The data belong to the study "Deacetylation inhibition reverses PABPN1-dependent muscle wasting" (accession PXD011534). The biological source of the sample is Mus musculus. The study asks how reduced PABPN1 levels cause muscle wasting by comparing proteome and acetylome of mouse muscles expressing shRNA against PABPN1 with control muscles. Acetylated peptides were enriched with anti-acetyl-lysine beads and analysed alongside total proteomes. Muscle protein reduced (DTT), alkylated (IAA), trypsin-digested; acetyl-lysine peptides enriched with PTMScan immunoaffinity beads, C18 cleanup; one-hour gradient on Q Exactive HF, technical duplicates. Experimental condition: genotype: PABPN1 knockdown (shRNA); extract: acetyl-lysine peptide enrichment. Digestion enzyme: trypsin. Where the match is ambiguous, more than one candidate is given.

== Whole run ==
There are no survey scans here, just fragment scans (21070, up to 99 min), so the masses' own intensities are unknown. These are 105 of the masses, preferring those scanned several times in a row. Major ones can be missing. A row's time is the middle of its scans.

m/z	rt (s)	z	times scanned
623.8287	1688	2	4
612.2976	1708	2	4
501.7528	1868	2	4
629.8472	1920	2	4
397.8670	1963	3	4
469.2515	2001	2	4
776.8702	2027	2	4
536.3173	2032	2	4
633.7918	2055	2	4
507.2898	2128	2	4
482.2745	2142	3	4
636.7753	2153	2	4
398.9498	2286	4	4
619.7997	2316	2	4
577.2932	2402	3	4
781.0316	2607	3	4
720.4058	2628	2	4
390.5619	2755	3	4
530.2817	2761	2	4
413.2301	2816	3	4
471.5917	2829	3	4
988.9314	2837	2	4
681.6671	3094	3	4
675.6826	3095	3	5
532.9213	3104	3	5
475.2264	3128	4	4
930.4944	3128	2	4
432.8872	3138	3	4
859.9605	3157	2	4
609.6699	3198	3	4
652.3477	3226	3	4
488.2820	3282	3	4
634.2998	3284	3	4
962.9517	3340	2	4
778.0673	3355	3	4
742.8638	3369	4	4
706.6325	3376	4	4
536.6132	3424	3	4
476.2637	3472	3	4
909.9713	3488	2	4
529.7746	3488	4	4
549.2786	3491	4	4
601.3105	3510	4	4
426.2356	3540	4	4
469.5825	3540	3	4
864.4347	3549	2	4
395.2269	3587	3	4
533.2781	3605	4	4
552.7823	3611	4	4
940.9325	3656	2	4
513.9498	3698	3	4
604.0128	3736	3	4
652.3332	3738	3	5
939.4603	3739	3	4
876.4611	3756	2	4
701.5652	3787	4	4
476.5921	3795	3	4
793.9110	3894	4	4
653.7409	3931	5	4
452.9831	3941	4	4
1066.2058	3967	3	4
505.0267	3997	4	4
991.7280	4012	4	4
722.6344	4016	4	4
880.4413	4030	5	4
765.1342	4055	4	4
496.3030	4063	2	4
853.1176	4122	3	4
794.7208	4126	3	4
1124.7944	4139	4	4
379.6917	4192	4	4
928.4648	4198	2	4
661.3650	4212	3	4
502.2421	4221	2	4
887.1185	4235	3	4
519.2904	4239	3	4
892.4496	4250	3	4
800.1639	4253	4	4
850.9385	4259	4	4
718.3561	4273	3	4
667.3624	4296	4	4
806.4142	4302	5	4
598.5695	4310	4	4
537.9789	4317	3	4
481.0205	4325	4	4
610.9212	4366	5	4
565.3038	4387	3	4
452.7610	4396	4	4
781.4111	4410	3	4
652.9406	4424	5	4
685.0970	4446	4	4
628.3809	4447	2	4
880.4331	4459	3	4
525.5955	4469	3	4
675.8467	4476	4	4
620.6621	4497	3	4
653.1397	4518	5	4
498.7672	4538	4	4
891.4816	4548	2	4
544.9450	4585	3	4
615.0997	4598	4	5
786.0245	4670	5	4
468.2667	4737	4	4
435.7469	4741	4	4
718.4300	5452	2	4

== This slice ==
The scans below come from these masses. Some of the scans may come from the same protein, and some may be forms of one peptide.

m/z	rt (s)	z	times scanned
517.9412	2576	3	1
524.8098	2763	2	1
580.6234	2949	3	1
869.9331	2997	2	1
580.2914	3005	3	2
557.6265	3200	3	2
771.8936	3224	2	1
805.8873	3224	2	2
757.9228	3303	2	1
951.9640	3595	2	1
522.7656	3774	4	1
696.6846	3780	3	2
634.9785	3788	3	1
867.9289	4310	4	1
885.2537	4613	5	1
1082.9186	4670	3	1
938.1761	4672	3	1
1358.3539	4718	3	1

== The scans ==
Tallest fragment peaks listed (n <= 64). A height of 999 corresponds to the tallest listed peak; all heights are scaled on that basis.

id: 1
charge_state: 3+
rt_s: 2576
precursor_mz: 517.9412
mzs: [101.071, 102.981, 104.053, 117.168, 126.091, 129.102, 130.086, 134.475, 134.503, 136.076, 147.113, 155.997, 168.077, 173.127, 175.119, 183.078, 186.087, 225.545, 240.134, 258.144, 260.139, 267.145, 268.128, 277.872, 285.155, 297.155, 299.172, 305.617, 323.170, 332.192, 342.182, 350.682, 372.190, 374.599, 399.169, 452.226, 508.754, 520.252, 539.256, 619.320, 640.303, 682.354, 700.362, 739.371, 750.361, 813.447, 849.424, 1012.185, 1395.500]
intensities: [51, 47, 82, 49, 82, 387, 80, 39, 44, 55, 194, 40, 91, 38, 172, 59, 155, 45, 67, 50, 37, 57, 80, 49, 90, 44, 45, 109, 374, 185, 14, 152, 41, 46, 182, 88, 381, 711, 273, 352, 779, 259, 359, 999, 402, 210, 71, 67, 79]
Peptide: KGEK(+42.01)NTIVTSYNR
Chance of being right: 0.95
From: Aconitate hydratase, mitochondrial (Aco2, Q99KI0)
Ion assignments: 126.09 immonium K(ac)-NH3, 136.08 immonium Y, 175.12 y1+, 285.16 K(+42.01)N internal, 297.16 b3-H2O+, 350.68 b6++, 452.23 y3+, 539.26 y4+, 619.32 y10++, 640.30 y5+, 682.35 b6-H2O+, 700.36 b6+, 739.37 y6+, 813.45 b7+

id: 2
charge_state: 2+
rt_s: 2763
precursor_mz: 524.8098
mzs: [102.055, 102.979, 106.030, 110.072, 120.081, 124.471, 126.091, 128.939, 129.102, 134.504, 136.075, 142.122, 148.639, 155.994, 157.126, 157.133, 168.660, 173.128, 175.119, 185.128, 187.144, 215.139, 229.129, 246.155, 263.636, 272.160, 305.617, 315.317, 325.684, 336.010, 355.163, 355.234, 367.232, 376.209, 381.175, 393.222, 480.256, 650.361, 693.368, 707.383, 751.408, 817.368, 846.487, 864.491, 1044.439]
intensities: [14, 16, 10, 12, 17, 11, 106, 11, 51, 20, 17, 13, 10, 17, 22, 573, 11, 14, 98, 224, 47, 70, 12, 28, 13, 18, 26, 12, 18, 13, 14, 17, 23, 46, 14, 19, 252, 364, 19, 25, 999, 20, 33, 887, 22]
Peptide: AIITK(+42.01)SFAR
Chance of being right: 0.99
From: Aconitate hydratase, mitochondrial (Aco2, Q99KI0)
Ion assignments: 120.08 immonium F, 126.09 immonium K(ac)-NH3, 157.13 a2+, 175.12 y1+, 185.13 b2+, 187.14 IT-CO internal, 215.14 IT internal, 229.13 y2-NH3+, 246.16 y2+, 272.16 TK(+42.01) internal, 325.68 y5++, 376.21 y6++, 393.22 y3+, 480.26 y4+, 650.36 y5+, 751.41 y6+, 846.49 y7-H2O+, 864.49 y7+

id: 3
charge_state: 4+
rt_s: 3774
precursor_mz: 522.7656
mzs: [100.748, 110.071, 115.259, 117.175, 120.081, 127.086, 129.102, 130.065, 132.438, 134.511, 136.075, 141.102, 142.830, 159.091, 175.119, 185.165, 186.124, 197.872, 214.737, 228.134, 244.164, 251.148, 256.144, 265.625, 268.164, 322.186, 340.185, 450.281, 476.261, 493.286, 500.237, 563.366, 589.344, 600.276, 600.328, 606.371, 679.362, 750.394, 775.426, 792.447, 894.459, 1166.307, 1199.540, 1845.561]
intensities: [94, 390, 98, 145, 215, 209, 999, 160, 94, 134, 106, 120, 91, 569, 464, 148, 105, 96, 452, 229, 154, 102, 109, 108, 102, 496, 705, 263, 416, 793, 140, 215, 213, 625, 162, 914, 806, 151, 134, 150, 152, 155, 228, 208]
Peptide: GKC(+57.02)TTDHISAAGPWLK(+43.01)FR
Chance of being right: 0.40
From: Aconitate hydratase, mitochondrial (Aco2, Q99KI0), if the peptide is right
Ion assignments: 110.07 immonium H, 120.08 immonium F, 159.09 immonium W, 175.12 y1+, 186.12 b2+, 251.15 HI internal, 265.63 b5-H2O++, 322.19 y2+, 476.26 y3-NH3+, 493.29 y3+, 589.34 y4-NH3+, 600.28 b12++, 606.37 y4+, 775.43 y5-NH3+, 792.45 y5+, 1199.54 b12+

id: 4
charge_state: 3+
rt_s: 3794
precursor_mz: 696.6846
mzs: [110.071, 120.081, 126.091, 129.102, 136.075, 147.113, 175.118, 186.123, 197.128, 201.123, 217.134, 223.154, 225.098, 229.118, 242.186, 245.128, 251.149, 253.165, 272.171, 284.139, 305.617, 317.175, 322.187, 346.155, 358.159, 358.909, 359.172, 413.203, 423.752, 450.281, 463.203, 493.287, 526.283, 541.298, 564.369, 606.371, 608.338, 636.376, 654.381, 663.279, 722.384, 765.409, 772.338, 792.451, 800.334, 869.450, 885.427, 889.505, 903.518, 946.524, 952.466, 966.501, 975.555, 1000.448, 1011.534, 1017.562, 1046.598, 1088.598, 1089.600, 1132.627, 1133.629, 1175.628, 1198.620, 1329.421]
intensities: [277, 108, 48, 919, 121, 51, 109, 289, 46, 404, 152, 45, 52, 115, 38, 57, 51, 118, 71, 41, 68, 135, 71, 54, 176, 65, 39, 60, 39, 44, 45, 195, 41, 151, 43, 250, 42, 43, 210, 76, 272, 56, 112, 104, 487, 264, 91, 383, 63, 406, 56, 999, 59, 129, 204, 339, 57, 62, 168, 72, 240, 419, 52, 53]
Peptide: GKC(+57.02)TTDHISAAGPWLK(+43.01)FR
Chance of being right: 0.90
From: Aconitate hydratase, mitochondrial (Aco2, Q99KI0)
Ion assignments: 110.07 immonium H, 120.08 immonium F, 175.12 y1+, 186.12 b2+, 322.19 y2+, 346.16 b3+, 493.29 y3+, 606.37 y4+, 663.28 b6+, 772.34 a7+, 792.45 y5+, 800.33 b7+, 889.51 y6+, 946.52 y7+, 1000.45 b9+, 1017.56 y8+, 1088.60 y9+, 1175.63 y10+

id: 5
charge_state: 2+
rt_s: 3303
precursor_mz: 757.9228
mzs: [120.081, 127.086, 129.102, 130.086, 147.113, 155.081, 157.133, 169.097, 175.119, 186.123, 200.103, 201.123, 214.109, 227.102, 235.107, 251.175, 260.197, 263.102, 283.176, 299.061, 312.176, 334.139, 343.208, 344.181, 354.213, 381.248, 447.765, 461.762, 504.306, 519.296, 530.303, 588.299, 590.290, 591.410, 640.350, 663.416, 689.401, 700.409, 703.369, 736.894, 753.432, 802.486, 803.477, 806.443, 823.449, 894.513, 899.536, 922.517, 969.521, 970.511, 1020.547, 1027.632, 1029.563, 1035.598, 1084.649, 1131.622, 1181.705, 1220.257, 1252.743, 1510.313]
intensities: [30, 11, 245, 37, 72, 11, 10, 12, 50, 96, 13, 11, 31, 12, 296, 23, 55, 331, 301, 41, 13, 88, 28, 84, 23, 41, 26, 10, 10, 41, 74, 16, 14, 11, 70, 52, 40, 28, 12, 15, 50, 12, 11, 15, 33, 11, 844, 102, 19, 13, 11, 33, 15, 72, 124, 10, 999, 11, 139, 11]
Peptide: DFAPGKPLK(+42.01)C(+57.02)VIK
Chance of being right: 0.99
From: Aconitate hydratase, mitochondrial (Aco2, Q99KI0)
Ion assignments: 120.08 immonium F, 127.09 PG-CO internal, 129.10 y1-H2O+, 130.09 y1-NH3+, 147.11 y1+, 155.08 PG internal, 169.10 AP internal, 186.12 GK internal, 235.11 a2+, 260.20 y2+, 263.10 b2+, 283.18 PGK internal, 334.14 b3+, 354.21 APGK internal, 381.25 PLK(+42.01) internal, 519.30 y4+, 640.35 PLK(+42.01)C(+57.02)V internal, 663.42 PGKPLK(+42.01) internal, 689.40 y5+, 700.41 y12++, 753.43 PLK(+42.01)C(+57.02)VI internal, 802.49 y6+, 899.54 y7+, 1027.63 y8+, 1084.65 y9+, 1181.71 y10+, 1252.74 y11+

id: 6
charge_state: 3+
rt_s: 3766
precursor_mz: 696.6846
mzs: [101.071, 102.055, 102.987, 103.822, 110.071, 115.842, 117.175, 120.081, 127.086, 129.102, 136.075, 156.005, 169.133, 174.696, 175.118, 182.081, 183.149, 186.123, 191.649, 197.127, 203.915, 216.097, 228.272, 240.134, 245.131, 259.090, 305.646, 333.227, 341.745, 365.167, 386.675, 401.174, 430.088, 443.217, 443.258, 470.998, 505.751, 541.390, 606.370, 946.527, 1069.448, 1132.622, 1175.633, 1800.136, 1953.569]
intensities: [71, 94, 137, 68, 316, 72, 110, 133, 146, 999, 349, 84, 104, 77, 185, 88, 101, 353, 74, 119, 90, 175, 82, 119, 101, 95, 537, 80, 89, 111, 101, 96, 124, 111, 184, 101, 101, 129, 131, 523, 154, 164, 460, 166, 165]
Peptide: GKC(+57.02)TTDHISAAGPWLK(+43.01)FR
Chance of being right: 0.40
From: Aconitate hydratase, mitochondrial (Aco2, Q99KI0), if the peptide is right
Ion assignments: 110.07 immonium H, 120.08 immonium F, 175.12 y1+, 186.12 b2+, 606.37 y4+, 946.53 y7+, 1175.63 y10+

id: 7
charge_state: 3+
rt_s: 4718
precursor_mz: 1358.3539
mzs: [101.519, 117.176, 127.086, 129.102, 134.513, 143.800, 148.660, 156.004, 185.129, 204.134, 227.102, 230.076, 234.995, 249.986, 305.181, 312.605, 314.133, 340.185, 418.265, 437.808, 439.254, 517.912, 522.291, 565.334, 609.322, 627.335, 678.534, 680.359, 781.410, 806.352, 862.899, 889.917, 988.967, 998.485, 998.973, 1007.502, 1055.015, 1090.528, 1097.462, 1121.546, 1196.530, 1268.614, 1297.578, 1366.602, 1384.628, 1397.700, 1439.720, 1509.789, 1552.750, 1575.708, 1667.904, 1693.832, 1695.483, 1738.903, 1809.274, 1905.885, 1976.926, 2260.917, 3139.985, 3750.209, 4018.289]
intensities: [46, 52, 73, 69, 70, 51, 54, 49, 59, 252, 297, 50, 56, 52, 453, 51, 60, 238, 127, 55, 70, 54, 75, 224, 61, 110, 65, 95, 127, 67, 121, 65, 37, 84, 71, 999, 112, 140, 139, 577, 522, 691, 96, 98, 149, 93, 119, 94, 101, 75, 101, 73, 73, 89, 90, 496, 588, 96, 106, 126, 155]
Peptide: NDANPETHAFVTSPEIVTALAIAGTLK(+42.01)FNPETDFLTGK selected as M+1
Chance of being right: 0.90
From: Aconitate hydratase, mitochondrial (Aco2, Q99KI0)
Ion assignments: 129.10 y1-H2O+, 185.13 AL internal, 204.13 y2+, 227.10 PE internal, 230.08 b2+, 305.18 y3+, 314.13 SPE internal, 340.19 PEI internal, 418.27 y4+, 439.25 PEIV internal, 565.33 y5+, 680.36 y6+, 781.41 y7+, 988.97 b19-H2O++, 1007.50 y9+, 1097.46 b10+, 1121.55 y10+, 1196.53 b11+, 1268.61 y11+, 1297.58 b12+, 1366.60 b13-H2O+, 1905.89 b18-H2O+, 1976.93 b19-H2O+

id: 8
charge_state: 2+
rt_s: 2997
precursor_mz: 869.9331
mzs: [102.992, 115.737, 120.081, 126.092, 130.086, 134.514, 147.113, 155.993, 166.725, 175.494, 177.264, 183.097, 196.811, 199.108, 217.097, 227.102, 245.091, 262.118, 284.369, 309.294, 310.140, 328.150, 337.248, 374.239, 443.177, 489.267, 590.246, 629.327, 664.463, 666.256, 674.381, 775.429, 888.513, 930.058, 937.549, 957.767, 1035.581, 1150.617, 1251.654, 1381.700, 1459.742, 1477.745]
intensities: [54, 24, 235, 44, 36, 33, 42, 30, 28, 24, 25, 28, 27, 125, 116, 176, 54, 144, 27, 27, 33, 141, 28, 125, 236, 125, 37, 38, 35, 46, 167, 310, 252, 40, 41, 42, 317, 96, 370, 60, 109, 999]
Peptide: FNPETDFLTGKDGK(+42.01)K
Chance of being right: 0.99
From: Aconitate hydratase, mitochondrial (Aco2, Q99KI0)
Ion assignments: 120.08 immonium F, 126.09 immonium K(ac)-NH3, 130.09 y1-NH3+, 147.11 y1+, 199.11 PE-CO internal, 227.10 PE internal, 245.09 b2-NH3+, 262.12 b2+, 310.14 PET-H2O internal, 328.15 PET internal, 374.24 y3+, 443.18 PETD internal, 489.27 y4+, 590.25 PETDF internal, 674.38 y6+, 775.43 y7+, 888.51 y8+, 1035.58 y9+, 1150.62 y10+, 1251.65 y11+, 1459.74 y13-H2O+, 1477.75 y13+

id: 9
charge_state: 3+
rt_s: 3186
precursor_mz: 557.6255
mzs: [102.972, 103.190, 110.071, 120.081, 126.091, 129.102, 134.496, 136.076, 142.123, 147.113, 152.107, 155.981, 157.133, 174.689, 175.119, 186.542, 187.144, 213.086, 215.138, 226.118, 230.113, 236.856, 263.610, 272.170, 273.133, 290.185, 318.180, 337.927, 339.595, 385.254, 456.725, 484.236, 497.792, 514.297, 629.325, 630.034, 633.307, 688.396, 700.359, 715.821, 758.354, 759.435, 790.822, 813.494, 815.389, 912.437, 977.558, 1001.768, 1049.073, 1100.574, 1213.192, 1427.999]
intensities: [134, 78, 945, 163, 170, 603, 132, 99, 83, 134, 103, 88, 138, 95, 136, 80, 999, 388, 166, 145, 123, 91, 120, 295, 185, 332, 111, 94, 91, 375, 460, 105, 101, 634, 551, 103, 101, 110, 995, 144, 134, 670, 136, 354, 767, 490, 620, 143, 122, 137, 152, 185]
Peptide: KFK(+42.01)LEAPDADELPR
Chance of being right: 0.70
Lower-ranked matches: K(+42.01)FKLEAPDADELPR (prob. 0.15)
The doubt is over which residue is modified.
From: Aconitate hydratase, mitochondrial (Aco2, Q99KI0)
Ion assignments, taking the likeliest candidate: 120.08 immonium F, 126.09 immonium K(ac)-NH3, 175.12 y1+, 213.09 PD internal, 272.17 y2+, 290.19 FK(+42.01)-CO internal, 318.18 FK(+42.01) internal, 385.25 y3+, 456.73 y8++, 514.30 y4+, 629.33 y5+, 688.40 b5+, 700.36 y6+, 759.44 b6+, 815.39 y7+, 912.44 y8+

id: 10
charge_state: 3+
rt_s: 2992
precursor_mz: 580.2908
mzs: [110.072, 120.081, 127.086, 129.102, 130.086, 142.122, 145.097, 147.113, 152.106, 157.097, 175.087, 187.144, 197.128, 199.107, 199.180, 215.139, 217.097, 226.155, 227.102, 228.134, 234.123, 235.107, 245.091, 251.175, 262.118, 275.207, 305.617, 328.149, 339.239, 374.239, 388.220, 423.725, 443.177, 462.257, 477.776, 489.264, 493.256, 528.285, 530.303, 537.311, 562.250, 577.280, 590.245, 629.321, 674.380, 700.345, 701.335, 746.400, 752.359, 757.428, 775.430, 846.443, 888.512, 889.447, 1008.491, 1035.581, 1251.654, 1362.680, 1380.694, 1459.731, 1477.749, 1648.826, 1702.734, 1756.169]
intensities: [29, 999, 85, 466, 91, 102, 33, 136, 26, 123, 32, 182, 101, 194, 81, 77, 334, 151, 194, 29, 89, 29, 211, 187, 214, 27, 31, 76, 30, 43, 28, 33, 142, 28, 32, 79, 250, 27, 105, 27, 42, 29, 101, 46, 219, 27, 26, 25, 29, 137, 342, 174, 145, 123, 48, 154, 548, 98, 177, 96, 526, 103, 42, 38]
The same neutral mass as scan 8, in a different charge state and at about the same time. Shared peaks include that scan's y3+, y4+, y6+, y7+, y8+, y9+, y11+ and y13+.
Peptide: FNPETDFLTGKDGK(+42.01)K
Chance of being right: 0.98
From: Aconitate hydratase, mitochondrial (Aco2, Q99KI0)
Ion assignments: 120.08 immonium F, 129.10 y1-H2O+, 130.09 y1-NH3+, 147.11 y1+, 187.14 LT-CO internal, 197.13 LT-H2O internal, 199.11 PE-CO internal, 215.14 LT internal, 227.10 PE internal, 228.13 GK(+42.01) internal, 234.12 a2+, 245.09 b2-NH3+, 262.12 b2+, 328.15 PET internal, 374.24 y3+, 388.22 y7++, 443.18 PETD internal, 489.26 y4+, 493.26 y13+++, 590.25 PETDF internal, 674.38 y6+, 775.43 y7+, 888.51 y8+, 1035.58 y9+, 1251.65 y11+, 1362.68 y12-H2O+, 1380.69 y12+, 1459.73 y13-H2O+, 1477.75 y13+

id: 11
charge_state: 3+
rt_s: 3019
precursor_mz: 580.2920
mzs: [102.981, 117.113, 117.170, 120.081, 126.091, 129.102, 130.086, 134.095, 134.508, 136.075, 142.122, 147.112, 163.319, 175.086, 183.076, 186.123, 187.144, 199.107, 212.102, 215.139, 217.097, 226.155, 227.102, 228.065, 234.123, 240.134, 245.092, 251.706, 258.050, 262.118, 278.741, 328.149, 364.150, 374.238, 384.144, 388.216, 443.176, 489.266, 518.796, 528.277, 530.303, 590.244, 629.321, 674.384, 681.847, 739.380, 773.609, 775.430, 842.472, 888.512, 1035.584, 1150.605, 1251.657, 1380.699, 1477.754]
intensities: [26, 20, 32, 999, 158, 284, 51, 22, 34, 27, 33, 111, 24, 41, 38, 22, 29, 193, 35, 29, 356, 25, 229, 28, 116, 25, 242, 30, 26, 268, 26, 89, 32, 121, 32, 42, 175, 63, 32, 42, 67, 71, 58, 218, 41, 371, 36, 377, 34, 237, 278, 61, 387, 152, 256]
The same neutral mass as scan 8, in a different charge state and at about the same time. The peaks in common include that scan's y4+, y6+, y7+, y8+, y9+, y10+, y11+ and y13+.
Peptide: FNPETDFLTGKDGK(+42.01)K
Chance of being right: 0.99
From: Aconitate hydratase, mitochondrial (Aco2, Q99KI0)
Ion assignments: 120.08 immonium F, 126.09 immonium K(ac)-NH3, 129.10 y1-H2O+, 130.09 y1-NH3+, 147.11 y1+, 186.12 GK internal, 187.14 LT-CO internal, 199.11 PE-CO internal, 212.10 NP internal, 215.14 LT internal, 227.10 PE internal, 234.12 a2+, 245.09 b2-NH3+, 262.12 b2+, 328.15 PET internal, 364.15 TDF internal, 374.24 y3+, 388.22 y7++, 443.18 PETD internal, 489.27 y4+, 590.24 PETDF internal, 674.38 y6+, 681.85 y12-H2O++, 739.38 y13++, 775.43 y7+, 888.51 y8+, 1035.58 y9+, 1150.61 y10+, 1251.66 y11+, 1380.70 y12+, 1477.75 y13+

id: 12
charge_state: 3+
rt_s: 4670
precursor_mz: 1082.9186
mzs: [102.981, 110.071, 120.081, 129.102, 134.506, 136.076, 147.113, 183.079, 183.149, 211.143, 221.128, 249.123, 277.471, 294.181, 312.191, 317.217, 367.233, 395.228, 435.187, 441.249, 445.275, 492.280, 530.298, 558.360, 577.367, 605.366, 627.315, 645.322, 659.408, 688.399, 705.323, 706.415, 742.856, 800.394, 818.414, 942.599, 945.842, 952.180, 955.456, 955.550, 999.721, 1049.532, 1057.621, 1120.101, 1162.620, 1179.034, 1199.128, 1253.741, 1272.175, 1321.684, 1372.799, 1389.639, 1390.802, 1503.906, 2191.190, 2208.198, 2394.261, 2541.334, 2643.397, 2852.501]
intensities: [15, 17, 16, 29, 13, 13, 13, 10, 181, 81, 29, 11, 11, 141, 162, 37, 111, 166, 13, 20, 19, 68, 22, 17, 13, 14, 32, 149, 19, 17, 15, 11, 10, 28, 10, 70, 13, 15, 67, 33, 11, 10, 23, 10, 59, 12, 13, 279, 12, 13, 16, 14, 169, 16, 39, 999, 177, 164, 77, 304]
Peptide: (-17.03)-QGLLPLTFADPSDYNKIHPVDK(+42.01)LTIQGLK
Chance of being right: 0.99
From: Aconitate hydratase, mitochondrial (Aco2, Q99KI0)
Ion assignments: 110.07 immonium H, 120.08 immonium F, 129.10 y1-H2O+, 136.08 immonium Y, 147.11 y1+, 183.15 LP-CO internal, 211.14 LP internal, 221.13 TF-CO internal, 249.12 TF internal, 294.18 PLT-H2O internal, 312.19 PLT internal, 317.22 y3+, 367.23 a4+, 395.23 b4+, 435.19 TFAD internal, 445.28 y4+, 492.28 b5+, 530.30 PLTFA internal, 558.36 y5+, 577.37 a6+, 605.37 b6+, 645.32 PLTFAD internal, 659.41 y6+, 688.40 b7-H2O+, 705.32 PSDYNK internal, 706.42 b7+, 942.60 y8+, 1057.62 y9+, 1253.74 y11+, 1321.68 y23++, 1372.80 y12-H2O+, 1390.80 y12+, 2208.20 y19+, 2394.26 y21+, 2541.33 y22+, 2852.50 y25+

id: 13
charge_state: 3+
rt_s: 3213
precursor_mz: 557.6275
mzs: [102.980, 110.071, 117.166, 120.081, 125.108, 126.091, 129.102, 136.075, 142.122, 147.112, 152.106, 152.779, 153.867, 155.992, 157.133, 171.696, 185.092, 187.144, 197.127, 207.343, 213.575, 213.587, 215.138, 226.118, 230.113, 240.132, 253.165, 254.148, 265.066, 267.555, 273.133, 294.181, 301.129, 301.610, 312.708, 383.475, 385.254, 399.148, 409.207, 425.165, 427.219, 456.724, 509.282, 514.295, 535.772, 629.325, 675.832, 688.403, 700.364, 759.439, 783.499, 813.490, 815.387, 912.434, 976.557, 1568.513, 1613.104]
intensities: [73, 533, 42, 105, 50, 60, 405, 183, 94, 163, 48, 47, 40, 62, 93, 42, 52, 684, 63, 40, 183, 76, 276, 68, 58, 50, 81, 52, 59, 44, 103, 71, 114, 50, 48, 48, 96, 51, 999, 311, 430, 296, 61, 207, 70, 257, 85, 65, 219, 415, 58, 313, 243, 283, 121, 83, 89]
Peptide: KFK(+42.01)LEAPDADELPR
Chance of being right: 0.90
Lower-ranked matches: K(+42.01)FKLEAPDADELPR (prob. 0.05)
The doubt is over which residue is modified.
From: Aconitate hydratase, mitochondrial (Aco2, Q99KI0)
Ion assignments, taking the likeliest candidate: 120.08 immonium F, 126.09 immonium K(ac)-NH3, 385.25 y3+, 399.15 PDAD internal, 409.21 y11+++, 456.72 y8++, 514.30 y4+, 629.33 y5+, 688.40 b5+, 700.36 y6+, 759.44 b6+, 815.39 y7+, 912.43 y8+

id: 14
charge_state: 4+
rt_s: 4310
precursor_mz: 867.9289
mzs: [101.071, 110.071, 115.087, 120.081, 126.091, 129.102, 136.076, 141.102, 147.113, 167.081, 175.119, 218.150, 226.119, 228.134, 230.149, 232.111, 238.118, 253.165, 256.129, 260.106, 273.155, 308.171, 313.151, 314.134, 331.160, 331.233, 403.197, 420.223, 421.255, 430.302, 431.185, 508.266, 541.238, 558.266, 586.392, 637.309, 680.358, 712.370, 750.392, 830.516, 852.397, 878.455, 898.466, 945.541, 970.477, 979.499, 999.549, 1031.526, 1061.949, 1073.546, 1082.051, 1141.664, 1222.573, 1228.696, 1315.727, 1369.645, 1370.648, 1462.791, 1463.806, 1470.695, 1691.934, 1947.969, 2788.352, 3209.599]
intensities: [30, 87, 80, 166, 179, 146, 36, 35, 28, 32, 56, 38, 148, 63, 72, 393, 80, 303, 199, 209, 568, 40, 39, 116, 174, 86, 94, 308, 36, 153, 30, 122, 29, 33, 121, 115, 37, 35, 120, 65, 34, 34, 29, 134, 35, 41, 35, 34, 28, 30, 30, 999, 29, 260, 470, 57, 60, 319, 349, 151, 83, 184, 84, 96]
Peptide: C(+57.02)VIK(+42.01)HPNGTQETILLN(+0.98)HTFNETQIEWFR
Chance of being right: 0.55
Lower-ranked matches: C(+57.02)VIK(+42.01)HPN(+0.98)GTQETILLNHTFNETQIEWFR (prob. 0.25); C(+57.02)VIK(+42.01)HPNGTQETILLNHTFNETQIEWFR selected as M+1 (prob. 0.05)
The extra dalton could be deamidation or an isotope peak.
From: Aconitate hydratase, mitochondrial (Aco2, Q99KI0)
Ion assignments, taking the likeliest candidate: 101.07 immonium Q, 110.07 immonium H, 120.08 immonium F, 126.09 immonium K(ac)-NH3, 175.12 y1+, 232.11 a2+, 260.11 b2+, 421.26 IK(+42.01)H internal, 508.27 y3+, 637.31 y4+, 680.36 b5+, 750.39 y5+, 878.46 y6+, 979.50 y7+, 1031.53 y16++, 1073.55 y17-NH3++, 1082.05 y17++, 1222.57 y9+, 1369.65 y10+, 1370.65 y10+ iso1, 1470.70 y11+, 3209.60 y26+

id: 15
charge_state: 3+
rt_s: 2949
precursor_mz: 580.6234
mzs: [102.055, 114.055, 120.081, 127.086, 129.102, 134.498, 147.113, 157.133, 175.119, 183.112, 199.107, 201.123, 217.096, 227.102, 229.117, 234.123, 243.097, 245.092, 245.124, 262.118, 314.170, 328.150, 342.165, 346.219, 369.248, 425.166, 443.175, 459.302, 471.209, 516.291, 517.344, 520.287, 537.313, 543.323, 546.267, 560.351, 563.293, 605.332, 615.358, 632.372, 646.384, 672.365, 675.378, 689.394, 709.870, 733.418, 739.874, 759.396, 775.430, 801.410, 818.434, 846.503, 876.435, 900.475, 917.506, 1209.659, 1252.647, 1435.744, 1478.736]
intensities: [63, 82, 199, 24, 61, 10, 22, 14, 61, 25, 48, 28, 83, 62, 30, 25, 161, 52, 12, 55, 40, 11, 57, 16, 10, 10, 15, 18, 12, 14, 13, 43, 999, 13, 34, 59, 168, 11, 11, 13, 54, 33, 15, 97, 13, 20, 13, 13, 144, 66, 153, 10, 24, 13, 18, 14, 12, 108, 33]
Peptide: not identified

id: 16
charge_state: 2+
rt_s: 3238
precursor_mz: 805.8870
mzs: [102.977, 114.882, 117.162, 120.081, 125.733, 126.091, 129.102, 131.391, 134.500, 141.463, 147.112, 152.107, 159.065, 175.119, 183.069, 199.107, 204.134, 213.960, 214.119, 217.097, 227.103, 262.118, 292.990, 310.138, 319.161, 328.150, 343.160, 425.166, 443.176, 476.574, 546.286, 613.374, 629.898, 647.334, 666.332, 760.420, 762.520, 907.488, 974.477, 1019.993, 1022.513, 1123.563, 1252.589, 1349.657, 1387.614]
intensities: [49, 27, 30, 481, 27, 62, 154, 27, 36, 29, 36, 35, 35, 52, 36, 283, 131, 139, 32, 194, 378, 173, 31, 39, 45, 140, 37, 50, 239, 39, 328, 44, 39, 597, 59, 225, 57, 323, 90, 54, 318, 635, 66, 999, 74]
Relative to scan 10, this peptide measures about 128.09 Da lighter. Recurring here: scan 10's b2+ and y1+. Moved by the same mass: scan 10's y6+ to 546.29 (y5+ here), y7+ to 647.33 (y6+ here), y8+ to 760.42 (y7+ here), y9+ to 907.49 (y8+ here), y11+ to 1123.56 (y10+ here).
Peptide: FNPETDFLTGK(+42.01)DGK
Chance of being right: 0.99
From: Aconitate hydratase, mitochondrial (Aco2, Q99KI0)
Ion assignments: 120.08 immonium F, 126.09 immonium K(ac)-NH3, 129.10 y1-H2O+, 147.11 y1+, 199.11 PE-CO internal, 204.13 y2+, 227.10 PE internal, 262.12 b2+, 310.14 PET-H2O internal, 319.16 y3+, 328.15 PET internal, 343.16 GK(+42.01)D internal, 443.18 PETD internal, 546.29 y5+, 647.33 y6+, 666.33 y12-H2O++, 760.42 y7+, 907.49 y8+, 1022.51 y9+, 1123.56 y10+, 1349.66 y12+

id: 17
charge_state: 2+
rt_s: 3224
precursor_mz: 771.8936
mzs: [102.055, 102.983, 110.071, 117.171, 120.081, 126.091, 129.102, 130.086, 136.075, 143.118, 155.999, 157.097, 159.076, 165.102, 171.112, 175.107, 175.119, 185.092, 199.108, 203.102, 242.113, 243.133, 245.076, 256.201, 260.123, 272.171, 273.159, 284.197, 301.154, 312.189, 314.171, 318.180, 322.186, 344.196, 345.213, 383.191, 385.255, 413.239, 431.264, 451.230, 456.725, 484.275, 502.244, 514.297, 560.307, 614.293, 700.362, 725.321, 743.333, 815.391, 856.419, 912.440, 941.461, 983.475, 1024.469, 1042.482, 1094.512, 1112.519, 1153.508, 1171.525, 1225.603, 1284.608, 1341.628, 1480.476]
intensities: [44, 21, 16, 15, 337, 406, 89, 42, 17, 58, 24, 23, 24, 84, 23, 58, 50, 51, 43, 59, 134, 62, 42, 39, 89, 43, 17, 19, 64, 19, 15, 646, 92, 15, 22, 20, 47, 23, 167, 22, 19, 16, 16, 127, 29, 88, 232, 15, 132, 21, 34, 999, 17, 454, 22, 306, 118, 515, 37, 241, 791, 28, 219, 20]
Against scan 13, the neutral mass is about 128.09 Da lighter. Recurring here: scan 13's y3+, y4+, y6+, y7+, y8+ and y8++. Moved by the same mass: that scan's b5+ to 560.31 (b4+ here).
Peptide: FK(+42.01)LEAPDADELPR
Chance of being right: 0.99
From: Aconitate hydratase, mitochondrial (Aco2, Q99KI0)
Ion assignments: 102.06 immonium E, 120.08 immonium F, 126.09 immonium K(ac)-NH3, 143.12 immonium K(ac), 175.12 y1+, 243.13 LE internal, 245.08 DE internal, 256.20 K(+42.01)L-CO internal, 272.17 y2+, 284.20 K(+42.01)L internal, 301.15 b2-NH3+, 314.17 LEA internal, 318.18 b2+, 385.26 y3+, 413.24 K(+42.01)LE internal, 431.26 b3+, 456.73 y8++, 484.28 K(+42.01)LEA internal, 514.30 y4+, 560.31 b4+, 700.36 y6+, 815.39 y7+, 912.44 y8+, 983.48 y9+, 1094.51 y10-H2O+, 1112.52 y10+, 1225.60 y11+
Probable co-eluting peptide: TTGLEEGIEYEFR, charge 2, m/z 772.36; its peaks: 203.10 b2+, 260.12 b3+, 322.19 y2+, 451.23 y3+, 614.29 y4+, 743.33 y5+, 856.42 y6+, 1042.48 y8+, 1171.53 y9+, 1284.61 y10+, 1341.63 y11+

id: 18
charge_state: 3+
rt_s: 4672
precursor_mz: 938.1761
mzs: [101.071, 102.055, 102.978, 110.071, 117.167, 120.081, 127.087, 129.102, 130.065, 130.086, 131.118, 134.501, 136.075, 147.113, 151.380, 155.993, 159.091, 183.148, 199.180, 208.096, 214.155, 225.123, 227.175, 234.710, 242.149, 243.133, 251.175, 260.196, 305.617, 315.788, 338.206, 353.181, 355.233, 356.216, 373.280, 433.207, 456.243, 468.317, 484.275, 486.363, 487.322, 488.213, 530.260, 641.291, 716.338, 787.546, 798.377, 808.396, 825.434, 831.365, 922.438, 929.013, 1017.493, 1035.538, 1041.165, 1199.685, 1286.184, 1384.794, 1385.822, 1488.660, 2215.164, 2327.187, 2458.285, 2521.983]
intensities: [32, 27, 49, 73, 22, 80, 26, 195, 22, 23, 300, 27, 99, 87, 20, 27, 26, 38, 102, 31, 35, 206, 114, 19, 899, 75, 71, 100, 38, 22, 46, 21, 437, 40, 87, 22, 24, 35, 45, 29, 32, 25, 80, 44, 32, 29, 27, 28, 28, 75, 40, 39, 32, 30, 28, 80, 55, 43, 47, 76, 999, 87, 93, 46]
Peptide: LQLLEPFDK(+43.01)WDGKDLEDLQILIK
Chance of being right: 0.35
From: Aconitate hydratase, mitochondrial (Aco2, Q99KI0), if the peptide is right
Ion assignments: 101.07 immonium Q, 102.06 immonium E, 120.08 immonium F, 129.10 y1-H2O+, 130.09 y1-NH3+, 147.11 y1+, 159.09 immonium W, 199.18 LL-CO internal, 214.16 a2+, 225.12 b2-NH3+, 227.18 LL internal, 242.15 b2+, 243.13 LE internal, 260.20 y2+, 338.21 b3-NH3+, 355.23 b3+, 356.22 LLE internal, 373.28 y3+, 468.32 b4+, 484.28 QLLE internal, 486.36 y4+, 929.01 y15++, 1199.69 y10+, 1286.18 y21++, 1384.79 y12+, 2458.29 y20+

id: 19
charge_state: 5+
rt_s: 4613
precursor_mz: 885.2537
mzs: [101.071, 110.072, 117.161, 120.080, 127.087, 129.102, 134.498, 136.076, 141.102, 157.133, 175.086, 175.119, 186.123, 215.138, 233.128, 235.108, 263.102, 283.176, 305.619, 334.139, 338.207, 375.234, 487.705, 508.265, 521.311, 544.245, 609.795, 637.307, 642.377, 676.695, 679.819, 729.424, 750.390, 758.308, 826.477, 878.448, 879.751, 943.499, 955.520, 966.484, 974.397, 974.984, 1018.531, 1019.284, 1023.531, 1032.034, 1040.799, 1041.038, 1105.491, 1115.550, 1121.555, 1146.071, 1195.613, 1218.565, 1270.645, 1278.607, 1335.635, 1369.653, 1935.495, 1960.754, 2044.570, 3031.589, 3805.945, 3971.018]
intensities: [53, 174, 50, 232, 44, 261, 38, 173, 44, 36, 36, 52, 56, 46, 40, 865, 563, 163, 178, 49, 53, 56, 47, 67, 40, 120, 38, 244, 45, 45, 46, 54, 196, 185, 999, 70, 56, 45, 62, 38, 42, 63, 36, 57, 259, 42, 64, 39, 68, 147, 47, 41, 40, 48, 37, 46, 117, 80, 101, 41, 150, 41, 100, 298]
Peptide: DFAPGKPLKC(+57.02)VIK(+42.01)HPNGTQETILLNHTFNETQIEWFR selected as M+1
Chance of being right: 0.40
Lower-ranked matches: DFAPGKPLK(+42.01)C(+57.02)VIKHPNGTQETILLNHTFNETQIEWFR selected as M+1 (prob. 0.30); DFAPGK(+42.01)PLKC(+57.02)VIKHPNGTQETILLNHTFNETQIEWFR selected as M+1 (prob. 0.15)
The doubt is over which residue is modified.
From: Aconitate hydratase, mitochondrial (Aco2, Q99KI0)
Ion assignments, taking the likeliest candidate: 101.07 immonium Q, 110.07 immonium H, 120.08 immonium F, 175.12 y1+, 235.11 a2+, 263.10 b2+, 283.18 PGK internal, 334.14 b3+, 508.27 y3+, 637.31 y4+, 750.39 y5+, 878.45 y6+, 1146.07 y18++, 1369.65 y10+, 2044.57 y34++, 3805.95 y31+

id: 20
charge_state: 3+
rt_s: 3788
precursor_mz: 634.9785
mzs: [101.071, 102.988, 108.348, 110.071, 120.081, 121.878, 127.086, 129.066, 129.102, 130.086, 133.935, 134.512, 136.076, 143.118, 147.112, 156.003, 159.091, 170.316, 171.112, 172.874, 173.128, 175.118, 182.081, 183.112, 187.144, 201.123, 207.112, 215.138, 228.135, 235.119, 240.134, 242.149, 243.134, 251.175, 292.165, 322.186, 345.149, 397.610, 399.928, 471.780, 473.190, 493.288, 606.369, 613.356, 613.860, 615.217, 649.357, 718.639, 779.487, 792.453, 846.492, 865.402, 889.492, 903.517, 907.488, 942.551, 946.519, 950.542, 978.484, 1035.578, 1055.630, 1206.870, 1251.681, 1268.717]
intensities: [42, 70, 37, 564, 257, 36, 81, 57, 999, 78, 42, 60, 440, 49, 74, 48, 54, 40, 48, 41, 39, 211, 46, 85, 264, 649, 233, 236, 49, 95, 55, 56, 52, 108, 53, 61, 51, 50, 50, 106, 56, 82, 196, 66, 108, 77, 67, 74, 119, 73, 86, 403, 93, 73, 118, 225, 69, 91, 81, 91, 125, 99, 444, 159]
Compared with scan 4, this peptide measures about 185.12 Da lighter. Recurring here: that scan's y1+, y2+, y3+, y4+, y5+, y6+ and y7+. Moved by the same mass: scan 4's b7+ to 615.22 (b5+ here).
Peptide: C(+57.02)TTDHISAAGPWLK(+43.01)FR
Chance of being right: 0.75
From: Aconitate hydratase, mitochondrial (Aco2, Q99KI0), if the peptide is right
Ion assignments: 110.07 immonium H, 120.08 immonium F, 159.09 immonium W, 175.12 y1+, 322.19 y2+, 493.29 y3+, 606.37 y4+, 615.22 b5+, 792.45 y5+, 889.49 y6+, 946.52 y7+

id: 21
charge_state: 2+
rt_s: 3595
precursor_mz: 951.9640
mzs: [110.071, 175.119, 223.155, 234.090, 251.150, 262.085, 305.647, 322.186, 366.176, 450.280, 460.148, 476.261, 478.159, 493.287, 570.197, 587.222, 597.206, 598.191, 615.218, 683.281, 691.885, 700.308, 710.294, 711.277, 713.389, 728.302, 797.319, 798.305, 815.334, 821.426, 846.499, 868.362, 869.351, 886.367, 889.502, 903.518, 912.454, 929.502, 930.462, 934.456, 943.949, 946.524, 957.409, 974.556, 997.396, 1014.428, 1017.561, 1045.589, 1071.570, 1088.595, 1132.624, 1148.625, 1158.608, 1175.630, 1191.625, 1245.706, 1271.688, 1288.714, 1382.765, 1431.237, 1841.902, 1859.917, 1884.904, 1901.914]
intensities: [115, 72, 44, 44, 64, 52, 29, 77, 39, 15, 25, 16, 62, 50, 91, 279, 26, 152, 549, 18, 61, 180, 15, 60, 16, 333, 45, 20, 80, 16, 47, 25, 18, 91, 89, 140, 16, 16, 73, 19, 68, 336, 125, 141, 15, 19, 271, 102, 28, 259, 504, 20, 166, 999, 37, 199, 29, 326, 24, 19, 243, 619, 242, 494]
Compared with scan 4, this peptide measures about 185.12 Da lighter. The peaks in common include scan 4's y1+, y2+, y3+, y6+, y7+, y8+, y9+ and y10+. Moved by the same mass: scan 4's b6+ to 478.16 (b4+ here), b7+ to 615.22 (b5+ here), b9+ to 815.33 (b7+ here).
Peptide: C(+57.02)TTDHISAAGPWLK(+43.01)FR
Chance of being right: 0.90
From: Aconitate hydratase, mitochondrial (Aco2, Q99KI0)
Ion assignments: 110.07 immonium H, 175.12 y1+, 223.16 HI-CO internal, 234.09 a2+, 251.15 HI internal, 262.09 b2+, 322.19 y2+, 366.18 DHI internal, 460.15 b4-H2O+, 476.26 y3-NH3+, 478.16 b4+, 493.29 y3+, 587.22 a5+, 597.21 b5-H2O+, 615.22 b5+, 700.31 a6+, 710.29 b6-H2O+, 713.39 y12++, 728.30 b6+, 797.32 b7-H2O+, 815.33 b7+, 821.43 y14++, 868.36 b8-H2O+, 886.37 b8+, 889.50 y6+, 929.50 y7-NH3+, 946.52 y7+, 957.41 b9+, 1014.43 b10+, 1017.56 y8+, 1071.57 y9-NH3+, 1088.60 y9+, 1158.61 y10-NH3+, 1175.63 y10+, 1271.69 y11-NH3+, 1288.71 y11+

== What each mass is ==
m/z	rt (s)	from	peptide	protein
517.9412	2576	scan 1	KGEK(+42.01)NTIVTSYNR	Aco2
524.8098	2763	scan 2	AIITK(+42.01)SFAR	Aco2
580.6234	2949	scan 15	unknown	-
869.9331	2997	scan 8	FNPETDFLTGKDGK(+42.01)K	Aco2
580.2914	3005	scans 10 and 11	FNPETDFLTGKDGK(+42.01)K	Aco2
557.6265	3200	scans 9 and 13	KFK(+42.01)LEAPDADELPR (site uncertain)	Aco2
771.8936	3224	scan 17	FK(+42.01)LEAPDADELPR	Aco2
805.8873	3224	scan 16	FNPETDFLTGK(+42.01)DGK	Aco2
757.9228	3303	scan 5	DFAPGKPLK(+42.01)C(+57.02)VIK	Aco2
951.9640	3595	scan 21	C(+57.02)TTDHISAAGPWLK(+43.01)FR	Aco2
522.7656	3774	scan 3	GKC(+57.02)TTDHISAAGPWLK(+43.01)FR (only a guess)	Aco2, if the peptide is right
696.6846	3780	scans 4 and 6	GKC(+57.02)TTDHISAAGPWLK(+43.01)FR	Aco2
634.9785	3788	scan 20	C(+57.02)TTDHISAAGPWLK(+43.01)FR (uncertain)	Aco2, if the peptide is right
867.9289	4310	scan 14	C(+57.02)VIK(+42.01)HPNGTQETILLN(+0.98)HTFNETQIEWFR (uncertain)	Aco2
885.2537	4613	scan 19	DFAPGKPLKC(+57.02)VIK(+42.01)HPNGTQETILLNHTFNETQIEWFR selected as M+1 (site uncertain)	Aco2
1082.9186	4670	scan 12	(-17.03)-QGLLPLTFADPSDYNKIHPVDK(+42.01)LTIQGLK	Aco2
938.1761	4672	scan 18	LQLLEPFDK(+43.01)WDGKDLEDLQILIK (only a guess)	Aco2, if the peptide is right
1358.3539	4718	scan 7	NDANPETHAFVTSPEIVTALAIAGTLK(+42.01)FNPETDFLTGK selected as M+1	Aco2

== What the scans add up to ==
- Scans 1, 2, 4, 5, 7, 8, 9, 10, 11, 12, 13, 14, 16, 17, 19 and 21: 13 peptides of Aconitate hydratase, mitochondrial (Aco2, Q99KI0). These scans cover residues 462-474, 480-534, 590-607, 685-693 and 702-767 of its 780 residues. Scans 3, 6, 18 and 20 may belong here too.